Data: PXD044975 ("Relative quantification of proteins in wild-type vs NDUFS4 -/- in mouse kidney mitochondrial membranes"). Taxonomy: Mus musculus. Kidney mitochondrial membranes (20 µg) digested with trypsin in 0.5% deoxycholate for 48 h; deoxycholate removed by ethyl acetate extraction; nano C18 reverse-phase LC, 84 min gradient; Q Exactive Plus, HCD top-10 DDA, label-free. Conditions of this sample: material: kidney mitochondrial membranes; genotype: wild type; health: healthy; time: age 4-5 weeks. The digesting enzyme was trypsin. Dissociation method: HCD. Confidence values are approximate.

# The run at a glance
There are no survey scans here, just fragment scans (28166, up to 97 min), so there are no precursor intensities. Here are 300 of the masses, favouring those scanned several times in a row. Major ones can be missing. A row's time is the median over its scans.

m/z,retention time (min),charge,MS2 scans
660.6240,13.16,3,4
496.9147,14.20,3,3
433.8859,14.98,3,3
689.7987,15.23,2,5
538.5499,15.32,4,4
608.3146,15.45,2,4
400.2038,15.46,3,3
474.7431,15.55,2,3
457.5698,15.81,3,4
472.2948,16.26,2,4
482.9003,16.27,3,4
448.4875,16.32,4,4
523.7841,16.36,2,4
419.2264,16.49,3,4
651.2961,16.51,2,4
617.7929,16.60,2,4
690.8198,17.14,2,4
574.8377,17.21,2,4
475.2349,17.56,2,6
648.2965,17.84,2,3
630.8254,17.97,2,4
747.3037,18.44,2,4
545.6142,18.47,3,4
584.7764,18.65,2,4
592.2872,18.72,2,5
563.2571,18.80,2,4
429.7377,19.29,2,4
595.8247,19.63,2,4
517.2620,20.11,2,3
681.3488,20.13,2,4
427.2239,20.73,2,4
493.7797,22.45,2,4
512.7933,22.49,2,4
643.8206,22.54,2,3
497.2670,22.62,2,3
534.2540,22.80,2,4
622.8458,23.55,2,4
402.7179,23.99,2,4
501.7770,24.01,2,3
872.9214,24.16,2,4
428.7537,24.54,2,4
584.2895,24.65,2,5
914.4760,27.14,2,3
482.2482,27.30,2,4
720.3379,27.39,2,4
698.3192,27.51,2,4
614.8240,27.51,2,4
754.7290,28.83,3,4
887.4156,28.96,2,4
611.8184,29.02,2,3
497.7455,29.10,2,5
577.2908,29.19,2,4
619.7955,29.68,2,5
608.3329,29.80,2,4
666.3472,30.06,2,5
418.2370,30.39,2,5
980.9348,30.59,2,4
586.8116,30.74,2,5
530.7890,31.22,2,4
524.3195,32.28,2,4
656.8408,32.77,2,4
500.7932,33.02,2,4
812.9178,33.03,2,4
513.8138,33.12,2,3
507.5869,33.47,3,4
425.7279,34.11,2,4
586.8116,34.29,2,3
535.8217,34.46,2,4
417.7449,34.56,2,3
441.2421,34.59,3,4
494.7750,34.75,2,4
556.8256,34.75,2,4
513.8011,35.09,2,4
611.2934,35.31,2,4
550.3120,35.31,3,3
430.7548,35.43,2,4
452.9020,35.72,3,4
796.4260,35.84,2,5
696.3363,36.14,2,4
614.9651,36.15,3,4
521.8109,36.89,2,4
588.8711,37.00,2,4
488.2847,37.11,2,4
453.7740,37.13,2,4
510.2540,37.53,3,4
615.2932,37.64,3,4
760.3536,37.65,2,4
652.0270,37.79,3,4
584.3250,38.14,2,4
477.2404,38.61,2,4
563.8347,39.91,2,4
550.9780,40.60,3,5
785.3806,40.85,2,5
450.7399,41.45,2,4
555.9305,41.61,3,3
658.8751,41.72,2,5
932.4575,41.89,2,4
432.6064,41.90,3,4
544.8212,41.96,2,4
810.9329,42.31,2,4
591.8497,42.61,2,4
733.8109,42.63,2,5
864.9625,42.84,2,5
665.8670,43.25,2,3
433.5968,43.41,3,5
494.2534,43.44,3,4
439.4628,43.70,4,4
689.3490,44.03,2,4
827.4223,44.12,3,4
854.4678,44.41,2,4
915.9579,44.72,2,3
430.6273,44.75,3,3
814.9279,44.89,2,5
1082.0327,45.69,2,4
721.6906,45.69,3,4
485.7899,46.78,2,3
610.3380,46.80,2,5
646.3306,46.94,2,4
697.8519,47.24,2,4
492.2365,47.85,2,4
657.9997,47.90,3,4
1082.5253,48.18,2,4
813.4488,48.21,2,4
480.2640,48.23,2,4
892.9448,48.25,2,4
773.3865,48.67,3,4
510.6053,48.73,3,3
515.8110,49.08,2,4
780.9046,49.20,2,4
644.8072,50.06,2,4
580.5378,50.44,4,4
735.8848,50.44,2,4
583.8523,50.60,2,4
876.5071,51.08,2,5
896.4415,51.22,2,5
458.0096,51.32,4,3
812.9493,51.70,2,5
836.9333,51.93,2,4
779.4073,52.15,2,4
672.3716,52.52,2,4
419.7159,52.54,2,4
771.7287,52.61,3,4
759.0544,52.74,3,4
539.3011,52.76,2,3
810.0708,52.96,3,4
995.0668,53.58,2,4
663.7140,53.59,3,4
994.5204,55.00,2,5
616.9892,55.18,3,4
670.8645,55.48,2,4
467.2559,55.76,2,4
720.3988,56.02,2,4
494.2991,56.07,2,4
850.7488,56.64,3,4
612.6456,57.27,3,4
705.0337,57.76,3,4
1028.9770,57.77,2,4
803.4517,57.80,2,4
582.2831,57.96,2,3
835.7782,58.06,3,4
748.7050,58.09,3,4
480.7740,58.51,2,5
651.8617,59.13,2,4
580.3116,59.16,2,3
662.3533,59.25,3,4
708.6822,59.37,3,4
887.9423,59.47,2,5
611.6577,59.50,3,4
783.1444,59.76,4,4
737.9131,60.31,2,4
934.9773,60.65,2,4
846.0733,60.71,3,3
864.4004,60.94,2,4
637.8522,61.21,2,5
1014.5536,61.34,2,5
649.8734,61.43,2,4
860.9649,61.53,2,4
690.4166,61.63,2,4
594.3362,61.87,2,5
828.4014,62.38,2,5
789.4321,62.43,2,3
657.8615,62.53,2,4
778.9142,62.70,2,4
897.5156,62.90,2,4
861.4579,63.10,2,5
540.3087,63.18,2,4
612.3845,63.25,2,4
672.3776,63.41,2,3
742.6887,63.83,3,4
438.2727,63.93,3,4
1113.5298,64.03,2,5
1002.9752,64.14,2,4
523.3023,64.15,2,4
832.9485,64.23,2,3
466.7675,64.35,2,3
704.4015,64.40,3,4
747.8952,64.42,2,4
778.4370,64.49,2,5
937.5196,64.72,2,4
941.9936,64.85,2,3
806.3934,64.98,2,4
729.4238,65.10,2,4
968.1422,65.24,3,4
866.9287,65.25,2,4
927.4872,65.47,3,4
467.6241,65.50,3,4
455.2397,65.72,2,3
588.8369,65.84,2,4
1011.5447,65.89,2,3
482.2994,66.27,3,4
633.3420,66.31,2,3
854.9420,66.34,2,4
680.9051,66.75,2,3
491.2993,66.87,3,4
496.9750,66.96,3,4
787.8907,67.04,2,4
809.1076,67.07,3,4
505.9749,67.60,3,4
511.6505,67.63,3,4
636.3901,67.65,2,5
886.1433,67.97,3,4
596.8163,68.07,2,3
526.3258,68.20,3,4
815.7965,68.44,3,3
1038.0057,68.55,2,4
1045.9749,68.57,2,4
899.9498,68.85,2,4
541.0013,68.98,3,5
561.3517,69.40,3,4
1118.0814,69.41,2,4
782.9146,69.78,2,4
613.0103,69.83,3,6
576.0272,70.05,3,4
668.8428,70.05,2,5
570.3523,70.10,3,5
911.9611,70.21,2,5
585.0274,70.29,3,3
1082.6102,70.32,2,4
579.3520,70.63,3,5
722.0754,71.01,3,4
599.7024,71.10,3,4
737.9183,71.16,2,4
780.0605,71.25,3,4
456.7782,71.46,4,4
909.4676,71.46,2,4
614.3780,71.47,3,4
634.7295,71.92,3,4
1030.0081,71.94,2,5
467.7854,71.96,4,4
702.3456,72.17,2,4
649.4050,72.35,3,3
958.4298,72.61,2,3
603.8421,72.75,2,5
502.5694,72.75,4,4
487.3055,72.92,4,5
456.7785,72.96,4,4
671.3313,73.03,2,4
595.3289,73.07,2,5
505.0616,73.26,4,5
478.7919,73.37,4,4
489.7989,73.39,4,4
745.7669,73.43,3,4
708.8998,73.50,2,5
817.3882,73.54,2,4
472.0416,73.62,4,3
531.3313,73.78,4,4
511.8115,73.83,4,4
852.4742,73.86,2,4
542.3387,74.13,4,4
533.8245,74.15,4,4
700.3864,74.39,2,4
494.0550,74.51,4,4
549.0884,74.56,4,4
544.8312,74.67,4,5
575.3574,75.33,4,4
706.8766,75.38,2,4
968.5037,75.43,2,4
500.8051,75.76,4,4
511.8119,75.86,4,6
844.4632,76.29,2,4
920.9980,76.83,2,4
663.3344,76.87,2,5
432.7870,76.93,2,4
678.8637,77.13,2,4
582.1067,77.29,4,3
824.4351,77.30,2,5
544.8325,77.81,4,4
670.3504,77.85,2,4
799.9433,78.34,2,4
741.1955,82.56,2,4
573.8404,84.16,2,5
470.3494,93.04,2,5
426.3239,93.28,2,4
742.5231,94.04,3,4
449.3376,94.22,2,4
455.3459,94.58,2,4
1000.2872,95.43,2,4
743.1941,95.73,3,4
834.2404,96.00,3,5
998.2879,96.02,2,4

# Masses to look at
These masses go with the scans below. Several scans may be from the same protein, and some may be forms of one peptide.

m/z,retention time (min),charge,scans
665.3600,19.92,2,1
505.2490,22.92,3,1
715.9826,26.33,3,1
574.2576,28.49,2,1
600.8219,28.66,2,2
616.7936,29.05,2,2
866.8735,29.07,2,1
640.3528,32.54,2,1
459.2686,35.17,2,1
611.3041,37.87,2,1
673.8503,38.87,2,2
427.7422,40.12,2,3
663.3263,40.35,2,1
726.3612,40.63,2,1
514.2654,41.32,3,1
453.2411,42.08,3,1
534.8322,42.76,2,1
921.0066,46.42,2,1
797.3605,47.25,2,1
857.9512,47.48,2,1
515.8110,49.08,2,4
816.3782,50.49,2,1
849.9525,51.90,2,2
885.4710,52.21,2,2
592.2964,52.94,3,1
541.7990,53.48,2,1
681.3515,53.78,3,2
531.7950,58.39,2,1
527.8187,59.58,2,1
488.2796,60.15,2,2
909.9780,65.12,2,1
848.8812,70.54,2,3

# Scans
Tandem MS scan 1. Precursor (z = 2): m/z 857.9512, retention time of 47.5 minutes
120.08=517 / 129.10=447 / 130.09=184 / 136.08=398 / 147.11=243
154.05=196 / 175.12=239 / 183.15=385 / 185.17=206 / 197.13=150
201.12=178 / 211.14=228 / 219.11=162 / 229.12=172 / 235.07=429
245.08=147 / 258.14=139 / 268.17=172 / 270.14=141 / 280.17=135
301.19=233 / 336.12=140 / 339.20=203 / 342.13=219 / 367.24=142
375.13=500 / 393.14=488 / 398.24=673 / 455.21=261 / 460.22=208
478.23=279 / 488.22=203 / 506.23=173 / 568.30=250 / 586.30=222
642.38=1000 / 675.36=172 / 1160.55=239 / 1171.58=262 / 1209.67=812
Fragment matches: {"147.11": "y1 +K", "642.38": "y6", "1209.67": "y11", "235.07": "b2 +SM(+15.99)", "336.12": "b3 +T", "393.14": "b4 +G", "506.23": "b5 +I", "129.10": "y1-H2O", "130.09": "y1-NH3", "258.14": "y2-H2O", "375.13": "b4-H2O", "488.22": "b5-H2O", "478.23": "a5", "268.17": "int(GIP)", "342.13": "int(PED)", "367.24": "int(PVAV)", "455.21": "int(IPED)", "568.30": "int(PEDII)"}
Candidate: SM(+15.99)TGIPEDIIPVAVEK
Estimated probability: 90%
From: Carboxylesterase 1F (Ces1f, Q91WU0)

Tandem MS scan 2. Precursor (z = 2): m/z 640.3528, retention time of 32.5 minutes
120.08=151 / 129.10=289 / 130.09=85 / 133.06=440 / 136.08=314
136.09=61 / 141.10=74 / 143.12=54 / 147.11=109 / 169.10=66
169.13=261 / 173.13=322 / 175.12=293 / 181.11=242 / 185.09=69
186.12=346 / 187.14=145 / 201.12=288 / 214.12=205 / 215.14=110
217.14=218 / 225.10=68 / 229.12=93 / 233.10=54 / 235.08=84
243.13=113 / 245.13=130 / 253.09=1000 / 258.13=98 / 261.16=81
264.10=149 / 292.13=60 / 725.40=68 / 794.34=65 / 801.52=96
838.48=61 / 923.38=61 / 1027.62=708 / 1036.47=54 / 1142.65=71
Fragment matches: {"175.12": "y1 +R", "801.52": "y7", "1027.62": "y9 +PE", "1142.65": "y10 +D", "253.09": "b2 +HD", "235.08": "b2-H2O", "225.10": "a2"}
Candidate: HDPETSVLILR
Estimated probability: 80%
From: Neutral alpha-glucosidase AB (Ganab, Q8BHN3), if the peptide is right

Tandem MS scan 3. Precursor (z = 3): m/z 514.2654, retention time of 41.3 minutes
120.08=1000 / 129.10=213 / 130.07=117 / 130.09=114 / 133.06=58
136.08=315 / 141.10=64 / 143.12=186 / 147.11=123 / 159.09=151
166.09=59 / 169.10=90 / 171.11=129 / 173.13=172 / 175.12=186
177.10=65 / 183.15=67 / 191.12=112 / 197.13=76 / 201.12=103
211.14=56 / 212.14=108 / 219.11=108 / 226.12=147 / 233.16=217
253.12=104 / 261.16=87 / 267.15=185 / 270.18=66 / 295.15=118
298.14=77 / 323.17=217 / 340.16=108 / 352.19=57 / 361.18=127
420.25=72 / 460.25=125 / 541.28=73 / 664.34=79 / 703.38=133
Fragment matches: {"147.11": "y1 +K", "420.25": "y4 +SSV", "703.38": "y6 +PW", "352.19": "y6++", "219.11": "b2 +FA", "541.28": "b5 +PPQ", "129.10": "y1-H2O", "130.09": "y1-NH3", "191.12": "a2", "298.14": "int(PAE)", "323.17": "int(PPQ)", "120.08": "imm(F)", "159.09": "imm(W)"}
Candidate: FAPPQPAEPWSSVK
Estimated probability: 90%
From: Carboxylesterase 1F (Ces1f, Q91WU0) (or a close relative)

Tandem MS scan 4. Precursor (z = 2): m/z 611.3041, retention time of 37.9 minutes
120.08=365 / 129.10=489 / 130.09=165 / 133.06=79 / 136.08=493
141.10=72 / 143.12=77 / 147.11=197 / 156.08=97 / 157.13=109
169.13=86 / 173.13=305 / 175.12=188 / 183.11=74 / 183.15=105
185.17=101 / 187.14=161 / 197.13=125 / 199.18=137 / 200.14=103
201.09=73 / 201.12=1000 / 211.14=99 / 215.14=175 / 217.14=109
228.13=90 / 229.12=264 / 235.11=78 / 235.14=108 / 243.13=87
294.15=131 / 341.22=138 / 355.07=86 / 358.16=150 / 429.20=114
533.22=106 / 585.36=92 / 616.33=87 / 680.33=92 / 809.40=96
Fragment matches: {"147.11": "y1 +K", "294.15": "y2 +M(+15.99)", "680.33": "y6", "229.12": "b2 +DI", "358.16": "b3 +E", "429.20": "b4 +A", "129.10": "y1-H2O", "130.09": "y1-NH3", "616.33": "y6-CH4SO", "201.12": "a2"}
Candidate: DIEAIEASVM(+15.99)K
Estimated probability: 99%
From: Pyruvate dehydrogenase E1 component subunit beta, mitochondrial (Pdhb, Q9D051)

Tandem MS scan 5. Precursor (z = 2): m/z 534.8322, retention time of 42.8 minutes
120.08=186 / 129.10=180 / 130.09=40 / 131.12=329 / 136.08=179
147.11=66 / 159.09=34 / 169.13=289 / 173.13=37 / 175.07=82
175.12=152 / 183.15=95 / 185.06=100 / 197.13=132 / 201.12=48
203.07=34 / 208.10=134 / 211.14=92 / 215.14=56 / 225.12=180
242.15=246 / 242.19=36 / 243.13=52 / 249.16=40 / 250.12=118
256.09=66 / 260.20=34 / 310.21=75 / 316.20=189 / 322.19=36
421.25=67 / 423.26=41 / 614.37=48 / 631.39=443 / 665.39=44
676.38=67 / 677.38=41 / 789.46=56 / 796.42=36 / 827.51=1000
Fragment matches: {"175.12": "y1 +R", "322.19": "y2 +F", "421.25": "y3 +V", "631.39": "y5 +PI", "316.20": "y5++", "827.51": "y7 +PV", "242.15": "b2 +LQ", "614.37": "y5-NH3", "225.12": "b2-NH3", "169.13": "int(PV-CO)", "183.15": "int(PI-CO)", "197.13": "int(PV)", "211.14": "int(PI)", "310.21": "int(VPI)", "120.08": "imm(F)"}
Candidate: LQPVPIVFR
Estimated probability: 99%
From: Pyruvate dehydrogenase E1 component subunit beta, mitochondrial (Pdhb, Q9D051)

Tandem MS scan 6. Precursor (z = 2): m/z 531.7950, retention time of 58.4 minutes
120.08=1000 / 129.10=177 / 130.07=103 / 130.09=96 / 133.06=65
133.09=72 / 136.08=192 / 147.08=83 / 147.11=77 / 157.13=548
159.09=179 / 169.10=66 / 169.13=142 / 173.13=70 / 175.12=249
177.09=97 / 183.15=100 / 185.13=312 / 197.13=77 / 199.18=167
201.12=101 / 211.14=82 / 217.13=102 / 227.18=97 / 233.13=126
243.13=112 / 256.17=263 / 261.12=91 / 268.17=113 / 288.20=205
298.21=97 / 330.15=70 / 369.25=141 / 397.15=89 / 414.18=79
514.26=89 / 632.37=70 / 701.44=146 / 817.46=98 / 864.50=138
Fragment matches: {"177.09": "y2 +AS", "185.13": "b2 +AI", "256.17": "b3 +A", "369.25": "b4 +L", "157.13": "a2", "298.21": "int(IAL)", "120.08": "imm(F)"}
Candidate: AIALLEQFAS
Estimated probability: 55%
From: Carboxylesterase 1F (Ces1f, Q91WU0), if the peptide is right

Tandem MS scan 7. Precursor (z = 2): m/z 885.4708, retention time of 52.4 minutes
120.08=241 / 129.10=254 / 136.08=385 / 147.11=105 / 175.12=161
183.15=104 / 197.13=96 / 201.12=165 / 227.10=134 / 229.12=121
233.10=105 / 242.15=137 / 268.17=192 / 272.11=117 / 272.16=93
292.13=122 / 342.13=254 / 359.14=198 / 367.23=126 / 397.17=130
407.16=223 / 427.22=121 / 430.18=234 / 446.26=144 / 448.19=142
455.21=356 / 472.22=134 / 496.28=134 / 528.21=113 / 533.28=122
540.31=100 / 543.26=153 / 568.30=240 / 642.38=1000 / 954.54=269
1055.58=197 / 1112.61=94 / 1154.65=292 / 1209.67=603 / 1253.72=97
Compared with scan 1, this peptide measures about 55.04 Da heavier. Recurring here: scan 1's y1, y6 and y11. Moved by the same mass: scan 1's b4 to 448.19 (b5 here).
Fragment matches: {"147.11": "y1 +K", "446.26": "y4 +AVE", "642.38": "y6 +PV", "1112.61": "y10", "1209.67": "y11 +P", "448.19": "b5", "129.10": "y1-H2O", "272.11": "b3-H2O", "430.18": "b5-H2O", "543.26": "b6-H2O", "268.17": "int(GIP)", "272.16": "int(TGI)", "342.13": "int(PED)", "367.23": "int(PVAV)", "455.21": "int(IPED)", "496.28": "int(PVAVE)", "568.30": "int(PEDII)"}
Candidate: ASMTGIPEDIIPVAVEK
Estimated probability: 90%
From: Carboxylesterase 1F (Ces1f, Q91WU0)

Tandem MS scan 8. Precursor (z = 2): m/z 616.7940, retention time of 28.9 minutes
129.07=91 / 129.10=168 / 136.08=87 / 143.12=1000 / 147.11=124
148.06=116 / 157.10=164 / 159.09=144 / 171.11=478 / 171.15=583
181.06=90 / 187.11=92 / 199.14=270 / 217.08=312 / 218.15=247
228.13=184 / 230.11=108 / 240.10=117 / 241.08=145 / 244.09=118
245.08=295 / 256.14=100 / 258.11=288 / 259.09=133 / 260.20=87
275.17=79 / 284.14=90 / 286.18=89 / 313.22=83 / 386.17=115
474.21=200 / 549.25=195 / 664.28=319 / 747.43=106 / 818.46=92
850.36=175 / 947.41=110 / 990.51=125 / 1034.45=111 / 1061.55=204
Fragment matches: {"147.11": "y1 +K", "218.15": "y2 +A", "549.25": "y5 +SED", "664.28": "y6 +N(+0.98)", "850.36": "y7 +W", "947.41": "y8 +P", "474.21": "y8++", "1034.45": "y9 +S", "199.14": "b2 +VV", "286.18": "b3 +S", "129.10": "y1-H2O", "171.15": "a2", "159.09": "imm(W)"}
Candidate: VVSPWN(+0.98)SEDAK
Estimated probability: 99%
From: Pyruvate dehydrogenase E1 component subunit beta, mitochondrial (Pdhb, Q9D051)

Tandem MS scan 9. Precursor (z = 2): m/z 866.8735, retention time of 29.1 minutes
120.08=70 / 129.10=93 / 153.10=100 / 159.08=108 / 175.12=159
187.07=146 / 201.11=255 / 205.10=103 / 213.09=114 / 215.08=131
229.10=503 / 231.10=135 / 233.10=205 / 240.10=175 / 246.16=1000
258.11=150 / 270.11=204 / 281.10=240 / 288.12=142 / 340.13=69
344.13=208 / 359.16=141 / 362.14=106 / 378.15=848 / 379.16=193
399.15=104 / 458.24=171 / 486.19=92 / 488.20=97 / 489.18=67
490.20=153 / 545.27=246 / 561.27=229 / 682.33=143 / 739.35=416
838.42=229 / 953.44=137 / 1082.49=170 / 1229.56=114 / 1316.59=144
Fragment matches: {"175.12": "y1 +R", "246.16": "y2 +A", "458.24": "y4 +PD", "545.27": "y5 +S", "682.33": "y6 +H", "739.35": "y7 +G", "838.42": "y8 +V", "953.44": "y9 +D", "1082.49": "y10 +E", "1229.56": "y11 +F", "1316.59": "y12 +S", "187.07": "b2 +DA", "288.12": "b3 +T", "270.11": "b3-H2O", "399.15": "b4-H2O", "486.19": "b5-H2O", "159.08": "a2", "213.09": "int(PD)", "231.10": "int(TE)", "120.08": "imm(F)"}
Candidate: DATESFEDVGHSPDAR
Estimated probability: 99%
From: Cytochrome b5 type B (Cyb5b, Q9CQX2)

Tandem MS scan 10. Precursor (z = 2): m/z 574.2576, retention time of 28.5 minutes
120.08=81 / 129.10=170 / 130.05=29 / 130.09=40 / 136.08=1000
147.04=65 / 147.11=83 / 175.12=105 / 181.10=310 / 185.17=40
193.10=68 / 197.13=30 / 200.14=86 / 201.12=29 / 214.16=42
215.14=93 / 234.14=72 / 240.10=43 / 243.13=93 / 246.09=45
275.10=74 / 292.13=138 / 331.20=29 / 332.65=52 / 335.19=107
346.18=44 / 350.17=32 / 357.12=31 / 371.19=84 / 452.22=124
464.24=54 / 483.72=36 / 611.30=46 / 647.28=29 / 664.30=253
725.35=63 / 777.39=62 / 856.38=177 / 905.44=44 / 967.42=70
Fragment matches: {"147.11": "y1 +K", "234.14": "y2 +S", "335.19": "y3 +T", "464.24": "y4 +E", "611.30": "y5 +F", "725.35": "y6 +N", "856.38": "y7 +M", "292.13": "b2 +YQ", "129.10": "y1-H2O", "130.09": "y1-NH3", "967.42": "y8-NH3", "483.72": "y8-H2O++", "275.10": "b2-NH3", "246.09": "int(MN)", "120.08": "imm(F)", "136.08": "imm(Y)"}
Candidate: YQMNFETSK
Estimated probability: 99%
From: Non-selective voltage-gated ion channel VDAC1 (Vdac1, Q60932)

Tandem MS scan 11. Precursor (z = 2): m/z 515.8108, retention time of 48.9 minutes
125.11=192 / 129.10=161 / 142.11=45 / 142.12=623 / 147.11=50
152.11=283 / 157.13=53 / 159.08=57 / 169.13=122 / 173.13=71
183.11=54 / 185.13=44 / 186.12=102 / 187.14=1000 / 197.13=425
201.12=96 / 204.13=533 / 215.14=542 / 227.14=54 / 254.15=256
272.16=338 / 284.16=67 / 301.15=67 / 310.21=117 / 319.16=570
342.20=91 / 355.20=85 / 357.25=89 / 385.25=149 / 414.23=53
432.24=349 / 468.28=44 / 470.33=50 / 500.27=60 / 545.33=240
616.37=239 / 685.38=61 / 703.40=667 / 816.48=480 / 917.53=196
Fragment matches: {"147.11": "y1 +K", "204.13": "y2 +G", "319.16": "y3 +D", "432.24": "y4 +L", "545.33": "y5 +L", "616.37": "y6 +A", "703.40": "y7 +S", "816.48": "y8 +L", "917.53": "y9 +T", "215.14": "b2 +LT", "129.10": "y1-H2O", "186.12": "y2-H2O", "301.15": "y3-H2O", "414.23": "y4-H2O", "685.38": "y7-H2O", "197.13": "b2-H2O", "310.21": "b3-H2O", "468.28": "b5-H2O", "187.14": "a2", "157.13": "int(AL-CO)", "159.08": "int(SA)", "173.13": "int(LS-CO)", "183.11": "int(LS-H2O)", "185.13": "int(AL)", "201.12": "int(LS)", "254.15": "int(LSA-H2O)", "272.16": "int(LSA)", "342.20": "int(LLD)", "385.25": "int(LSAL)"}
Candidate: LTLSALLDGK
Estimated probability: 50%
Could also be: LTLSALIDGK [50%]
These differ only by I and L, which have the same mass.
From: Non-selective voltage-gated ion channel VDAC1 (Vdac1, Q60932) (or a close relative)

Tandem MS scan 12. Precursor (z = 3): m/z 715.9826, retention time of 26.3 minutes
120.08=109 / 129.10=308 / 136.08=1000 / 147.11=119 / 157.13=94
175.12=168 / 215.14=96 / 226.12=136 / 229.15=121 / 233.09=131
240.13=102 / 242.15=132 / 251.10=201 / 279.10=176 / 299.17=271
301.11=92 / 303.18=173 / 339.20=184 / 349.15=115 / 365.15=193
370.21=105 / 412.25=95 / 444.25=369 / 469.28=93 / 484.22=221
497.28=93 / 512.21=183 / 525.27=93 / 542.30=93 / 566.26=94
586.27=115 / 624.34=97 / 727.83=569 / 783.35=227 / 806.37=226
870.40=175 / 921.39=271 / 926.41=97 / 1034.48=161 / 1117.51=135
Fragment matches: {"175.12": "y1 +R", "303.18": "y2 +Q", "806.37": "y7", "921.39": "y8 +D", "1034.48": "y9 +L", "586.27": "y10++ +H", "727.83": "y13++ +PAD", "870.40": "y16++ +GVE", "279.10": "b2 +YD", "783.35": "y14-H2O++", "251.10": "a2", "301.11": "int(DQG)", "136.08": "imm(Y)"}
Candidate: YDQGVEPADHLDGSTEEQR
Estimated probability: 99%
From: Isoform 1 of Harmonin (Ush1c, Q9ES64-3) (or a close relative)

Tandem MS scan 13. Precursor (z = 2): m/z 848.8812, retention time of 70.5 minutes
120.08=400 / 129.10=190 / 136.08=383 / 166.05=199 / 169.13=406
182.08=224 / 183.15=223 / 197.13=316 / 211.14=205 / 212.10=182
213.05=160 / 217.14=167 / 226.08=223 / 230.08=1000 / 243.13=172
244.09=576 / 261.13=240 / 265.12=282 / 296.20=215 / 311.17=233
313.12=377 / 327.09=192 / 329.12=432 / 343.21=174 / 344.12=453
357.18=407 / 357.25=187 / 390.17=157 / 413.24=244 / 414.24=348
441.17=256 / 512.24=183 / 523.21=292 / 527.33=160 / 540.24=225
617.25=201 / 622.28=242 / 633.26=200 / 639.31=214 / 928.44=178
Fragment matches: {"182.08": "y1 +Y", "313.12": "y2 +M", "230.08": "b2 +DN", "344.12": "b3 +N", "441.17": "b4 +P", "540.24": "b5 +V", "639.31": "b6 +V", "213.05": "b2-NH3", "327.09": "b3-NH3", "523.21": "b5-NH3", "622.28": "b6-NH3", "512.24": "a5", "296.20": "int(PVV)", "311.17": "int(NPV)", "357.18": "int(LEN)", "390.17": "int(M(+15.99)LE)", "136.08": "imm(Y)"}
Candidate: DNNPVVM(+15.99)LENELMY
Estimated probability: 60%
Could also be: DNNPVVMLENELM(+15.99)Y [35%]
The doubt is over which residue is modified.
From: Pyruvate dehydrogenase E1 component subunit beta, mitochondrial (Pdhb, Q9D051)

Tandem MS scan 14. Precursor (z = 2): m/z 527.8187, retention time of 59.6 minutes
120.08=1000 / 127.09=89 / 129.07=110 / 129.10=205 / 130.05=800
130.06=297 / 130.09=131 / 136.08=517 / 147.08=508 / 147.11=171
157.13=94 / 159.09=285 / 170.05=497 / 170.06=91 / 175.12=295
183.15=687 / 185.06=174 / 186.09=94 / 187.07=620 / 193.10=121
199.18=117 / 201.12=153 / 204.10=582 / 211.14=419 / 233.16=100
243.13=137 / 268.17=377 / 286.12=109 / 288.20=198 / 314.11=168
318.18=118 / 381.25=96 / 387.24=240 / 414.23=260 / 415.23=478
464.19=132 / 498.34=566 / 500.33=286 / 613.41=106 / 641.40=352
Fragment matches: {"147.08": "y1 +Q", "204.10": "y2 +G", "414.23": "y4 +PL", "211.14": "b2 +IP", "381.25": "b4 +IG", "641.40": "b6 +FI", "129.07": "y1-H2O", "130.05": "y1-NH3", "186.09": "y2-H2O", "187.07": "y2-NH3", "183.15": "a2", "613.41": "a6", "268.17": "int(PIG)", "318.18": "int(IGF)", "415.23": "int(PIGF)", "120.08": "imm(F)"}
Candidate: IPIGFIPLGQ
Estimated probability: 99%
From: Acylglycerol kinase, mitochondrial (Agk, Q9ESW4)

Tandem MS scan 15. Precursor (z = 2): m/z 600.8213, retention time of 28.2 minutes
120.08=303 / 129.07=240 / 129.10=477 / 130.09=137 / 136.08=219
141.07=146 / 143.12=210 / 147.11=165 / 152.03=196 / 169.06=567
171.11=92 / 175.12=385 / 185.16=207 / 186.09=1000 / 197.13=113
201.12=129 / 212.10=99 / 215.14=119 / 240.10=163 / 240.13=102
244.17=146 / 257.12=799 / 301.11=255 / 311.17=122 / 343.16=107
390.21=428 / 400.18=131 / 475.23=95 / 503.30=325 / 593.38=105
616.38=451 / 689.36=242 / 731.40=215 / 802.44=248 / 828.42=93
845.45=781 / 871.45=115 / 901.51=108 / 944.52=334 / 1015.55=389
Fragment matches: {"175.12": "y1 +R", "390.21": "y3 +TN", "503.30": "y4 +I", "616.38": "y5 +L", "731.40": "y6 +D", "845.45": "y7 +N", "944.52": "y8 +V", "1015.55": "y9 +A", "186.09": "b2 +GQ", "257.12": "b3 +A", "828.42": "y7-NH3", "169.06": "b2-NH3", "240.10": "b3-NH3", "143.12": "int(AV-CO)", "171.11": "int(AV)", "197.13": "int(IT-H2O)", "215.14": "int(IT)", "343.16": "int(NDL)", "400.18": "int(AVND)"}
Candidate: GQAVNDLITNR
Estimated probability: 99%
From: Carboxylesterase 1F (Ces1f, Q91WU0)

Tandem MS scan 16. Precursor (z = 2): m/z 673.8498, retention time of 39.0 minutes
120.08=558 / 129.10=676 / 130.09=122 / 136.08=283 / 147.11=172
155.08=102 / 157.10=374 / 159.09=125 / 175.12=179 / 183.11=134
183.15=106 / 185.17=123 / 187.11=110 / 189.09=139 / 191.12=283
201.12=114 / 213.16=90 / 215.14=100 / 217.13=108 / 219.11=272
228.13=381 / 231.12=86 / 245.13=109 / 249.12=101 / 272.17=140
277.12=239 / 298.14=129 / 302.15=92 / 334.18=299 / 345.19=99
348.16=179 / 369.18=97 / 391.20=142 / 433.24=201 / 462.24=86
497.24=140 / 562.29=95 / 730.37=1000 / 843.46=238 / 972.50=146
Fragment matches: {"147.11": "y1 +K", "433.24": "y4 +AQS", "562.29": "y5 +E", "730.37": "y7 +PA", "843.46": "y8 +L", "972.50": "y9 +E", "157.10": "b2 +GV", "228.13": "b3 +A", "130.09": "y1-NH3", "129.10": "a2", "191.12": "int(AF-CO)", "219.11": "int(AF)", "249.12": "int(FE-CO)", "277.12": "int(FE)", "298.14": "int(PAE)", "348.16": "int(AFE)", "369.18": "int(PAEA)", "497.24": "int(PAEAQ)", "120.08": "imm(F)"}
Candidate: GVAFELPAEAQSK
Estimated probability: 99%
From: Pyruvate dehydrogenase E1 component subunit beta, mitochondrial (Pdhb, Q9D051)

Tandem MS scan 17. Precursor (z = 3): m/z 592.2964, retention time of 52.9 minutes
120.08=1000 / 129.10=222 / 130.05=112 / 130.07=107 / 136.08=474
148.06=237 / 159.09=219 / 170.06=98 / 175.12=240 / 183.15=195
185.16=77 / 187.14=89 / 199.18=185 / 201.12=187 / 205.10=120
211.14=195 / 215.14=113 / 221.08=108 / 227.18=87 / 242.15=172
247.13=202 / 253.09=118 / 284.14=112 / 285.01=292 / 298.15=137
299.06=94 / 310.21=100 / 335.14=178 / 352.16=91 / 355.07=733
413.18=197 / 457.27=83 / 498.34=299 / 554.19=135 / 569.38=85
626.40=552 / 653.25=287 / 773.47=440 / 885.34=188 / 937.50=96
Fragment matches: {"175.12": "y1 +R", "498.34": "y4 +PIL", "569.38": "y5 +A", "626.40": "y6 +G", "773.47": "y7 +F", "253.09": "b2 +DH", "554.19": "b5 +ADD", "653.25": "b6 +V", "885.34": "b8-H2O", "183.15": "int(PI-CO)", "199.18": "int(IL-CO)", "205.10": "int(FG)", "211.14": "int(PI)", "227.18": "int(IL)", "120.08": "imm(F)", "136.08": "imm(Y)"}
Candidate: DHADDVYSVFGAPILR
Estimated probability: 99%
From: Carboxylesterase 1F (Ces1f, Q91WU0)

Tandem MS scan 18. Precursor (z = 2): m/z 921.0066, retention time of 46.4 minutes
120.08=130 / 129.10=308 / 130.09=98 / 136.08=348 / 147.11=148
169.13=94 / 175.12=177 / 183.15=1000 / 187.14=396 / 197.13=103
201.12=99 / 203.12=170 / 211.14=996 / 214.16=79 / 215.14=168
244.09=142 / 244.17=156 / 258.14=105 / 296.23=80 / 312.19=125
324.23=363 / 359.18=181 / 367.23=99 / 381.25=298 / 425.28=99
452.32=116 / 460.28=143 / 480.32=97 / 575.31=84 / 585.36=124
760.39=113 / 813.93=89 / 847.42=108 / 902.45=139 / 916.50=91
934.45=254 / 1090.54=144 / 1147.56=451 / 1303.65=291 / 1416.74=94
Fragment matches: {"147.11": "y1 +K", "460.28": "y4 +ALE", "575.31": "y5 +D", "760.39": "y7 +GQ", "847.42": "y8 +S", "934.45": "y9 +S", "1090.54": "y11 +GV", "1147.56": "y12 +G", "1303.65": "y14 +GV", "1416.74": "y15 +I", "813.93": "y17++ +PI", "215.14": "b2 +TI", "312.19": "b3 +P", "425.28": "b4 +I", "129.10": "y1-H2O", "130.09": "y1-NH3", "258.14": "y2-H2O", "197.13": "b2-H2O", "187.14": "a2", "324.23": "int(IPI)", "381.25": "int(PIIG)", "480.32": "int(PIIGV)"}
Candidate: TIPIIGVGGVSSGQDALEK
Estimated probability: 99%
From: Dihydroorotate dehydrogenase (quinone), mitochondrial (Dhodh, O35435)

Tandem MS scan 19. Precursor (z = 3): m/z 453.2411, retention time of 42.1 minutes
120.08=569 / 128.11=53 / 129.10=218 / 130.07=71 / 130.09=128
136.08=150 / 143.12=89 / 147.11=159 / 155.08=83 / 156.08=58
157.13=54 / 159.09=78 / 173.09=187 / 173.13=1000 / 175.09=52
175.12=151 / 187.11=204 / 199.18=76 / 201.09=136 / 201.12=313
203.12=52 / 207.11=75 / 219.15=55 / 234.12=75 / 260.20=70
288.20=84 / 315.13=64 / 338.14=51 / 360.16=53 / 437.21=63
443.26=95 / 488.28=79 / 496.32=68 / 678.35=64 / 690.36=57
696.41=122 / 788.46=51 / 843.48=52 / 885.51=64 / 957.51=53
Fragment matches: {"147.11": "y1 +K", "260.20": "y2 +L", "496.32": "y4 +HV", "696.41": "y6 +AE", "843.48": "y7 +F", "957.51": "y8 +N", "201.12": "b2 +SL", "129.10": "y1-H2O", "130.09": "y1-NH3", "173.13": "a2", "173.09": "int(AE-CO)", "201.09": "int(AE)", "315.13": "int(AEN)", "338.14": "int(AEH)", "437.21": "int(AEHV)", "120.08": "imm(F)"}
Candidate: SLAENFAEHVLK
Estimated probability: 99%
From: Mitochondrial chaperone BCS1 (Bcs1l, Q9CZP5)

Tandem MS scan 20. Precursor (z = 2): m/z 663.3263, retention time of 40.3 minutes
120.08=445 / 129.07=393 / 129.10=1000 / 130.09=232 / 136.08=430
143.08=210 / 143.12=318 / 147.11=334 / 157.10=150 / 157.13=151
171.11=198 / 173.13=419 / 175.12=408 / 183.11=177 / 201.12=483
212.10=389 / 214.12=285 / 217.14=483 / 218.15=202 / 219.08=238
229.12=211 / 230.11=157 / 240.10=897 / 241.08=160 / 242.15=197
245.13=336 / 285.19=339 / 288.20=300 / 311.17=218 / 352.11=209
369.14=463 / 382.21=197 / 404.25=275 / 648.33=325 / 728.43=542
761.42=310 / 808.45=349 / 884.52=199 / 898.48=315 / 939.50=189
Fragment matches: {"147.11": "y1 +K", "218.15": "y2 +A", "404.25": "y4 +SV", "808.45": "y8", "939.50": "y9 +M", "129.10": "y1-H2O", "130.09": "y1-NH3", "201.12": "y2-NH3", "240.10": "b2-H2O", "241.08": "b2-NH3", "369.14": "b3-H2O", "230.11": "a2", "120.08": "imm(F)"}
Candidate: EQEMGSFLSVAK
Estimated probability: 90%
From: Cytosol aminopeptidase (Lap3, Q9CPY7)

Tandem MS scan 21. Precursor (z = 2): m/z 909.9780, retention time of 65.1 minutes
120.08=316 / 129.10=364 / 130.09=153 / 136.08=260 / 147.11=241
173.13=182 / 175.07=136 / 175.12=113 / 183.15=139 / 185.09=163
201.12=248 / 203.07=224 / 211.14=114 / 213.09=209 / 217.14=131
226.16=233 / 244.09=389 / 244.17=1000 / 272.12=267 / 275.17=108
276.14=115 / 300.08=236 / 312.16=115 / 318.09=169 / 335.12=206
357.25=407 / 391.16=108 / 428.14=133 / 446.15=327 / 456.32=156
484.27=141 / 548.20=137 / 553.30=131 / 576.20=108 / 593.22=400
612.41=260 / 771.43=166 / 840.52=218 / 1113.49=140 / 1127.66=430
Fragment matches: {"147.11": "y1 +K", "244.17": "y2 +P", "357.25": "y3 +L", "456.32": "y4 +V", "612.41": "y6 +GV", "840.52": "y8 +LD", "1127.66": "y11 +TSV", "203.07": "b2 +N(+0.98)S", "318.09": "b3 +D", "446.15": "b4 +Q", "593.22": "b5 +F", "129.10": "y1-H2O", "130.09": "y1-NH3", "226.16": "y2-H2O", "300.08": "b3-H2O", "428.14": "b4-H2O", "175.07": "a2", "173.13": "int(VT-CO)", "183.15": "int(LP-CO)", "201.12": "int(VT)", "211.14": "int(LP)", "244.09": "int(DQ)", "272.12": "int(DGV)", "276.14": "int(QF)", "391.16": "int(DQF)", "120.08": "imm(F)"}
Candidate: N(+0.98)SDQFVTSVLDGVVLPK
Estimated probability: 98%
From: Carboxylesterase 1F (Ces1f, Q91WU0)

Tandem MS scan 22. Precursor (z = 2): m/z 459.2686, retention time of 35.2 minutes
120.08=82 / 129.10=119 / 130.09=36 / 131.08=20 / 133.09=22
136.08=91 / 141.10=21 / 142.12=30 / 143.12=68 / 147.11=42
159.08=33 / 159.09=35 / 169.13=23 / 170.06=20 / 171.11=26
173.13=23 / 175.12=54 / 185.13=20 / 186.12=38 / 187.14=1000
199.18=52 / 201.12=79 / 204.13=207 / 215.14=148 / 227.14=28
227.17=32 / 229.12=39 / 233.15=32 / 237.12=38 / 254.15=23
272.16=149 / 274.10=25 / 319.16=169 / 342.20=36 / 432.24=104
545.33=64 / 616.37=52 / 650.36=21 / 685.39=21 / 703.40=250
Fragment matches: {"147.11": "y1 +K", "204.13": "y2 +G", "319.16": "y3 +D", "432.24": "y4 +L", "545.33": "y5 +L", "616.37": "y6 +A", "703.40": "y7 +S", "215.14": "b2 +TL", "129.10": "y1-H2O", "130.09": "y1-NH3", "186.12": "y2-H2O", "685.39": "y7-H2O", "187.14": "a2", "131.08": "int(SA-CO)", "159.08": "int(SA)", "173.13": "int(LS-CO)", "185.13": "int(AL)", "199.18": "int(LL-CO)", "201.12": "int(LS)", "227.17": "int(LL)", "229.12": "int(LD)", "254.15": "int(LSA-H2O)", "272.16": "int(LSA)", "342.20": "int(LLD)"}
Candidate: TLSALLDGK
Estimated probability: 50%
Could also be: TLSALIDGK [50%]
These differ only by I and L, which have the same mass.
From: Non-selective voltage-gated ion channel VDAC1 (Vdac1, Q60932) (or a close relative)

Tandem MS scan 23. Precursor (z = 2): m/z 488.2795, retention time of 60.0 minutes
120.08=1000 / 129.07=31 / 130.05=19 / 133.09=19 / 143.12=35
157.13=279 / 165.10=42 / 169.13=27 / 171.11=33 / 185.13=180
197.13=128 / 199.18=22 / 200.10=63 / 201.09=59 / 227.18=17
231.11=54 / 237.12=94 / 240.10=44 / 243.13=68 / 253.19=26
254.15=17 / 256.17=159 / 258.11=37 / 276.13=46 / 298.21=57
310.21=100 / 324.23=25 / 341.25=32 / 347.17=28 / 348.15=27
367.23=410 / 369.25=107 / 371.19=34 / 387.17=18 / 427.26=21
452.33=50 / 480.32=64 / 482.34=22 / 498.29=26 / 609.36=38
Fragment matches: {"237.12": "y2 +FA", "185.13": "b2 +AI", "256.17": "b3 +A", "369.25": "b4 +L", "482.34": "b5 +L", "347.17": "y3-H2O", "348.15": "y3-NH3", "157.13": "a2", "341.25": "a4", "199.18": "int(LL-CO)", "227.18": "int(LL)", "240.10": "int(EQ-H2O)", "243.13": "int(LE)", "258.11": "int(EQ)", "276.13": "int(QF)", "298.21": "int(IAL)", "371.19": "int(LEQ)", "427.26": "int(ALLE)", "120.08": "imm(F)"}
Candidate: AIALLEQFA
Estimated probability: 98%
From: Carboxylesterase 1F (Ces1f, Q91WU0)

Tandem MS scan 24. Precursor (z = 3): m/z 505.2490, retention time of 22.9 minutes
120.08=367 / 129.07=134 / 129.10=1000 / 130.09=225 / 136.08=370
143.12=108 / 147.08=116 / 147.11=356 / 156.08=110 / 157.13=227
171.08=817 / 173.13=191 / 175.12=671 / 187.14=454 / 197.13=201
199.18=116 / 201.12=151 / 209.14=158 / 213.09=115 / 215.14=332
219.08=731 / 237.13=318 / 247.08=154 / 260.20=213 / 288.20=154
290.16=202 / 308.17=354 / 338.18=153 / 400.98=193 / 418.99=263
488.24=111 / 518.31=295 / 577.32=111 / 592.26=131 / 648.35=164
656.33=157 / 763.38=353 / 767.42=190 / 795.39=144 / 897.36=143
Fragment matches: {"147.11": "y1 +K", "592.26": "y5", "897.36": "y8 +SSM", "237.13": "b2 +HV", "308.17": "b3 +A", "518.31": "b5 +PL", "129.10": "y1-H2O", "130.09": "y1-NH3", "290.16": "b3-H2O", "209.14": "a2"}
Candidate: HVAPLVSSMDENSK
Estimated probability: 90%
From: Short/branched chain specific acyl-CoA dehydrogenase, mitochondrial (Acadsb, Q9DBL1)

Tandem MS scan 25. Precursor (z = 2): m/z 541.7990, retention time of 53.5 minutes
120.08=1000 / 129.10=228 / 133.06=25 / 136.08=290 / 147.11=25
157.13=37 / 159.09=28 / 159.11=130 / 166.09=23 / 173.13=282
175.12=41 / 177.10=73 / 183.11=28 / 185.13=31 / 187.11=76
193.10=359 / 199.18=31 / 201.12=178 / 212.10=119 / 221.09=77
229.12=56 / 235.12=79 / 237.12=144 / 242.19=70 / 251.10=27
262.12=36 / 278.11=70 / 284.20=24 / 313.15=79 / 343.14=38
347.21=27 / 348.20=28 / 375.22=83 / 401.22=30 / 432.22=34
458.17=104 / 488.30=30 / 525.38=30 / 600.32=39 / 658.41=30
Fragment matches: {"375.22": "y3 +KLD", "488.30": "y4 +I", "658.41": "y6 +GL", "221.09": "b2 +GY", "278.11": "b3 +G", "229.12": "y2-H2O", "193.10": "a2", "242.19": "int(IK)", "262.12": "int(GFG)", "284.20": "int(GLI)", "120.08": "imm(F)", "136.08": "imm(Y)"}
Candidate: GYGFGLIKLD
Estimated probability: 65%
From: Non-selective voltage-gated ion channel VDAC1 (Vdac1, Q60932), if the peptide is right

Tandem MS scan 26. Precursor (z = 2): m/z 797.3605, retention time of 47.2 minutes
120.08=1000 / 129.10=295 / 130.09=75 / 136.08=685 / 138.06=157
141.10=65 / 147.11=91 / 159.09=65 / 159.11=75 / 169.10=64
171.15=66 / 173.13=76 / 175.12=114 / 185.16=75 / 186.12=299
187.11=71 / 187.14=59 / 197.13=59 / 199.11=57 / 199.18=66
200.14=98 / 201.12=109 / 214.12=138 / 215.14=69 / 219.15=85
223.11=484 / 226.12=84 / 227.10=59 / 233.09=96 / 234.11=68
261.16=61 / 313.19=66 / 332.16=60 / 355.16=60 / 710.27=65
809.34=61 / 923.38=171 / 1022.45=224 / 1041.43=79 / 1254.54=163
Fragment matches: {"223.11": "y2 +FG", "214.12": "b2 +NV", "313.19": "b3 +V", "923.38": "b9", "1022.45": "b10 +V", "1254.54": "b12-H2O", "186.12": "a2", "159.11": "int(SV-CO)", "169.10": "int(SV-H2O)", "187.11": "int(SV)", "120.08": "imm(F)", "136.08": "imm(Y)"}
Candidate: NVVGDHADDVYSVFG
Estimated probability: 75%
From: Carboxylesterase 1F (Ces1f, Q91WU0), if the peptide is right

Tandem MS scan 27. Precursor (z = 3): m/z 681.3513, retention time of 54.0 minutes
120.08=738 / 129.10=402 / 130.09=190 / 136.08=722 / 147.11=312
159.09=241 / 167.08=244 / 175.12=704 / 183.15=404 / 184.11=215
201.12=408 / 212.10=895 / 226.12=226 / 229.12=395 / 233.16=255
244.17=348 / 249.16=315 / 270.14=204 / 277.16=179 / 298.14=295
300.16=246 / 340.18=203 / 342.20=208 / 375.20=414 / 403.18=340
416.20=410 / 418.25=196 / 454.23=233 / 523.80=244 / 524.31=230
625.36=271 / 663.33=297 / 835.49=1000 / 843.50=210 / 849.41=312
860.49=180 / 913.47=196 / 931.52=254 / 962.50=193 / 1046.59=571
Fragment matches: {"147.11": "y1 +K", "913.47": "y9", "300.16": "b3 +ADI", "129.10": "y1-H2O", "130.09": "y1-NH3", "136.08": "imm(Y)"}
Candidate: ADIYILDDPLSAVDTHVGK
Estimated probability: 60%
From: ATP-binding cassette sub-family C member 2 (Abcc2, Q8VI47), if the peptide is right

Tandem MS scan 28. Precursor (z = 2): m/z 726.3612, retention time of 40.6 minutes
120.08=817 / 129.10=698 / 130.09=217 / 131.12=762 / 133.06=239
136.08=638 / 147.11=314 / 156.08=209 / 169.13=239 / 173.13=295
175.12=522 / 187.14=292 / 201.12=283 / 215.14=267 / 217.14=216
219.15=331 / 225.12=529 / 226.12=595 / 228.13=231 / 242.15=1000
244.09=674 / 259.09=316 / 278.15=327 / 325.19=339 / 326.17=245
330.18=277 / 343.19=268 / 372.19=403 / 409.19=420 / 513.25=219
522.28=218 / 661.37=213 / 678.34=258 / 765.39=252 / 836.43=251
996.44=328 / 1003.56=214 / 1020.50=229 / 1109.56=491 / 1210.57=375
Fragment matches: {"147.11": "y1 +K", "278.15": "y2 +M", "409.19": "y3 +M", "522.28": "y4 +I", "996.44": "y8", "1210.57": "y10 +TL", "242.15": "b2 +LQ", "343.19": "b3 +T", "129.10": "y1-H2O", "130.09": "y1-NH3", "225.12": "b2-NH3", "325.19": "b3-H2O", "326.17": "b3-NH3"}
Candidate: LQTLTDEEIMMK
Estimated probability: 99%
From: Short/branched chain specific acyl-CoA dehydrogenase, mitochondrial (Acadsb, Q9DBL1)

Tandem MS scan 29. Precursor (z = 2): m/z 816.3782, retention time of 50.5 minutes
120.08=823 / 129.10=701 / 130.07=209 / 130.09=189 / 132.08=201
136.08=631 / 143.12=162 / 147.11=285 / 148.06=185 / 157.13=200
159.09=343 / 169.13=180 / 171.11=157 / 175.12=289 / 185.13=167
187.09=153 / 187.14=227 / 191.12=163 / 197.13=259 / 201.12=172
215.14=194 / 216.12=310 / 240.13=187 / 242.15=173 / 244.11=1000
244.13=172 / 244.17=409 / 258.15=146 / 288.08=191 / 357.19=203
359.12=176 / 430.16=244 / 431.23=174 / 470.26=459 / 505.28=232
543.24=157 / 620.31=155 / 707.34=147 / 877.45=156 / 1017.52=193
Fragment matches: -
Candidate: unidentified

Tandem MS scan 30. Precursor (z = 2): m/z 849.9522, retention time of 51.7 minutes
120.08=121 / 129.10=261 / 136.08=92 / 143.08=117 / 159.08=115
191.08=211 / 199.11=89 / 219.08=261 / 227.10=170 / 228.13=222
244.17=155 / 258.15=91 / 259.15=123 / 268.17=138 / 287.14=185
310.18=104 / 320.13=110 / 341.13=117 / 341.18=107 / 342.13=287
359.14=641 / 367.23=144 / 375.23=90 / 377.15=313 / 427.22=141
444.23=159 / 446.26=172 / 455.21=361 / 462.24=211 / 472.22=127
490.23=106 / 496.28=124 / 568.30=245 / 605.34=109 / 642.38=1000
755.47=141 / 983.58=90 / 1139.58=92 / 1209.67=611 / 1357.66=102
Relative to scan 1, the neutral mass is about 16.00 Da lighter. Shared peaks include scan 1's y6 and y11. Shifted by that mass: scan 1's b2 to 219.08, b3 to 320.13, b4 to 377.15, b5 to 490.23.
Fragment matches: {"375.23": "y3 +VEK", "446.26": "y4 +A", "642.38": "y6 +PV", "755.47": "y7 +I", "983.58": "y9 +DI", "1209.67": "y11 +PE", "605.34": "y11++", "219.08": "b2 +SM", "320.13": "b3 +T", "377.15": "b4 +G", "490.23": "b5 +I", "129.10": "y1-H2O", "258.15": "y2-H2O", "359.14": "b4-H2O", "472.22": "b5-H2O", "191.08": "a2", "462.24": "a5", "159.08": "int(TG)", "199.11": "int(PE-CO)", "227.10": "int(PE)", "268.17": "int(GIP)", "342.13": "int(PED)", "367.23": "int(PVAV)", "455.21": "int(IPED)", "496.28": "int(PVAVE)", "568.30": "int(PEDII)"}
Candidate: SMTGIPEDIIPVAVEK
Estimated probability: 99%
From: Carboxylesterase 1F (Ces1f, Q91WU0)

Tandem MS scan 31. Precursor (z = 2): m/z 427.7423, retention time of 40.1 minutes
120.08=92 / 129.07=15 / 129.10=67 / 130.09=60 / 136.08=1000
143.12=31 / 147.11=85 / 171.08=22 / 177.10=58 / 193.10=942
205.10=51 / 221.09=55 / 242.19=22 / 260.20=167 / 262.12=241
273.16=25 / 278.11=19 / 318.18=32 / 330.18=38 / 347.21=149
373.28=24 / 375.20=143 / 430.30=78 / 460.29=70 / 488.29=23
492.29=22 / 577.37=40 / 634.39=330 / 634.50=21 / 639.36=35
Fragment matches: {"147.11": "y1 +K", "260.20": "y2 +I", "373.28": "y3 +L", "430.30": "y4 +G", "577.37": "y5 +F", "634.39": "y6 +G", "221.09": "b2 +GY", "278.11": "b3 +G", "129.10": "y1-H2O", "130.09": "y1-NH3", "242.19": "y2-H2O", "193.10": "a2", "177.10": "int(GF-CO)", "205.10": "int(GF)", "262.12": "int(GFG)", "318.18": "int(FGL)", "375.20": "int(GFGL)", "120.08": "imm(F)", "136.08": "imm(Y)"}
Candidate: GYGFGLIK
Estimated probability: 99%
From: Non-selective voltage-gated ion channel VDAC1 (Vdac1, Q60932)

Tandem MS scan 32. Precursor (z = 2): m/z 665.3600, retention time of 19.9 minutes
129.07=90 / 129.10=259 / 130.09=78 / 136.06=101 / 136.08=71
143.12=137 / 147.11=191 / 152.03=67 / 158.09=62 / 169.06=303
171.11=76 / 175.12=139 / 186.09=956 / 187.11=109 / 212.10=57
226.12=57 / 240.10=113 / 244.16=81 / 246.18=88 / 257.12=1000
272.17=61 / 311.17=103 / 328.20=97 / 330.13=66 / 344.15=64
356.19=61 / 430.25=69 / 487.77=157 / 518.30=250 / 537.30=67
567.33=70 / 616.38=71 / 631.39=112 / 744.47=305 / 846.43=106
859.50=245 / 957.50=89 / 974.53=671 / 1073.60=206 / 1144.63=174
Relative to scan 15, this peptide measures about 129.08 Da heavier. Shared peaks include that scan's b2 and b3. Moved by the same mass: scan 15's y7 to 974.53 (y8 here), y8 to 1073.60 (y9 here), y9 to 1144.63 (y10 here).
Fragment matches: {"147.11": "y1 +K", "518.30": "y4 +TNR", "631.39": "y5 +I", "744.47": "y6 +L", "859.50": "y7 +D", "430.25": "y7++", "974.53": "y8 +N(+0.98)", "487.77": "y8++", "1073.60": "y9 +V", "537.30": "y9++", "1144.63": "y10 +A", "186.09": "b2 +GQ", "257.12": "b3 +A", "356.19": "b4 +V", "129.10": "y1-H2O", "130.09": "y1-NH3", "957.50": "y8-NH3", "169.06": "b2-NH3", "240.10": "b3-NH3", "158.09": "a2", "328.20": "a4", "143.12": "int(AV-CO)", "171.11": "int(AV)", "330.13": "int(VN(+0.98)D)", "344.15": "int(N(+0.98)DL)"}
Candidate: GQAVN(+0.98)DLITNRK
Estimated probability: 99%
From: Carboxylesterase 1F (Ces1f, Q91WU0)

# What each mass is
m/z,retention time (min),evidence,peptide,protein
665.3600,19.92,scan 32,GQAVN(+0.98)DLITNRK,Ces1f
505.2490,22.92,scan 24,HVAPLVSSMDENSK,Acadsb
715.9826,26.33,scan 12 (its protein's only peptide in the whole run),YDQGVEPADHLDGSTEEQR,Ush1c (or a close relative) (rests on one peptide)
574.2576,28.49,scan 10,YQMNFETSK,Vdac1
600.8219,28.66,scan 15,GQAVNDLITNR,Ces1f
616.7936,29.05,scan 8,VVSPWN(+0.98)SEDAK,Pdhb
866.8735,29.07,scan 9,DATESFEDVGHSPDAR,Cyb5b
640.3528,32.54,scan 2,HDPETSVLILR (uncertain),"Ganab, if the peptide is right"
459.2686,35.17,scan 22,TLSALLDGK (I or L uncertain),Vdac1 (or a close relative)
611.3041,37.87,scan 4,DIEAIEASVM(+15.99)K,Pdhb
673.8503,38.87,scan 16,GVAFELPAEAQSK,Pdhb
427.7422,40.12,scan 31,GYGFGLIK,Vdac1
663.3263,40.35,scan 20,EQEMGSFLSVAK,Lap3
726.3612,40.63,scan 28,LQTLTDEEIMMK,Acadsb
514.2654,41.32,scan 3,FAPPQPAEPWSSVK,Ces1f (or a close relative)
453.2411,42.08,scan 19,SLAENFAEHVLK,Bcs1l
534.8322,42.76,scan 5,LQPVPIVFR,Pdhb
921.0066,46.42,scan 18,TIPIIGVGGVSSGQDALEK,Dhodh
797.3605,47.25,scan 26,NVVGDHADDVYSVFG (uncertain),"Ces1f, if the peptide is right"
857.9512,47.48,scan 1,SM(+15.99)TGIPEDIIPVAVEK,Ces1f
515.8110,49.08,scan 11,LTLSALLDGK (I or L uncertain),Vdac1 (or a close relative)
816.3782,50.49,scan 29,unlabelled,-
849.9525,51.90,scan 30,SMTGIPEDIIPVAVEK,Ces1f
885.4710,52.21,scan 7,ASMTGIPEDIIPVAVEK,Ces1f
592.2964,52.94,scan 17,DHADDVYSVFGAPILR,Ces1f
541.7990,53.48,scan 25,GYGFGLIKLD (uncertain),"Vdac1, if the peptide is right"
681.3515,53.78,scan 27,ADIYILDDPLSAVDTHVGK (uncertain),"Abcc2, if the peptide is right"
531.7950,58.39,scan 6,AIALLEQFAS (uncertain),"Ces1f, if the peptide is right"
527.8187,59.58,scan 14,IPIGFIPLGQ,Agk
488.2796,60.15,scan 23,AIALLEQFA,Ces1f
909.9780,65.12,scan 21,N(+0.98)SDQFVTSVLDGVVLPK,Ces1f
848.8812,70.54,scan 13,DNNPVVM(+15.99)LENELMY (site uncertain),Pdhb

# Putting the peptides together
- Scans 1, 3, 7, 15, 17, 21, 23, 30 and 32: 8 peptides of Carboxylesterase 1F (Ces1f, Q91WU0). These scans cover residues 65-78, 94-105, 313-329, 376-400 and 465-480 of its 561 residues. 1 of the peptides could also come from a close relative. Scans 6 and 26 may belong here too.
- Scans 4, 5, 8, 13 and 16: 5 peptides of Pyruvate dehydrogenase E1 component subunit beta, mitochondrial (Pdhb, Q9D051). These scans cover residues 137-145, 174-184, 193-219 and 275-285 of its 359 residues.
- Scans 10, 11, 22 and 31: 4 peptides of Non-selective voltage-gated ion channel VDAC1 (Vdac1, Q60932). These scans cover residues 34-41, 166-174 and 270-279 of its 296 residues. 2 of the peptides could also come from a close relative. Scan 25 may belong here too.
- Scans 24 and 28: 2 peptides of Short/branched chain specific acyl-CoA dehydrogenase, mitochondrial (Acadsb, Q9DBL1). These scans cover residues 54-65 and 75-88 of its 432 residues.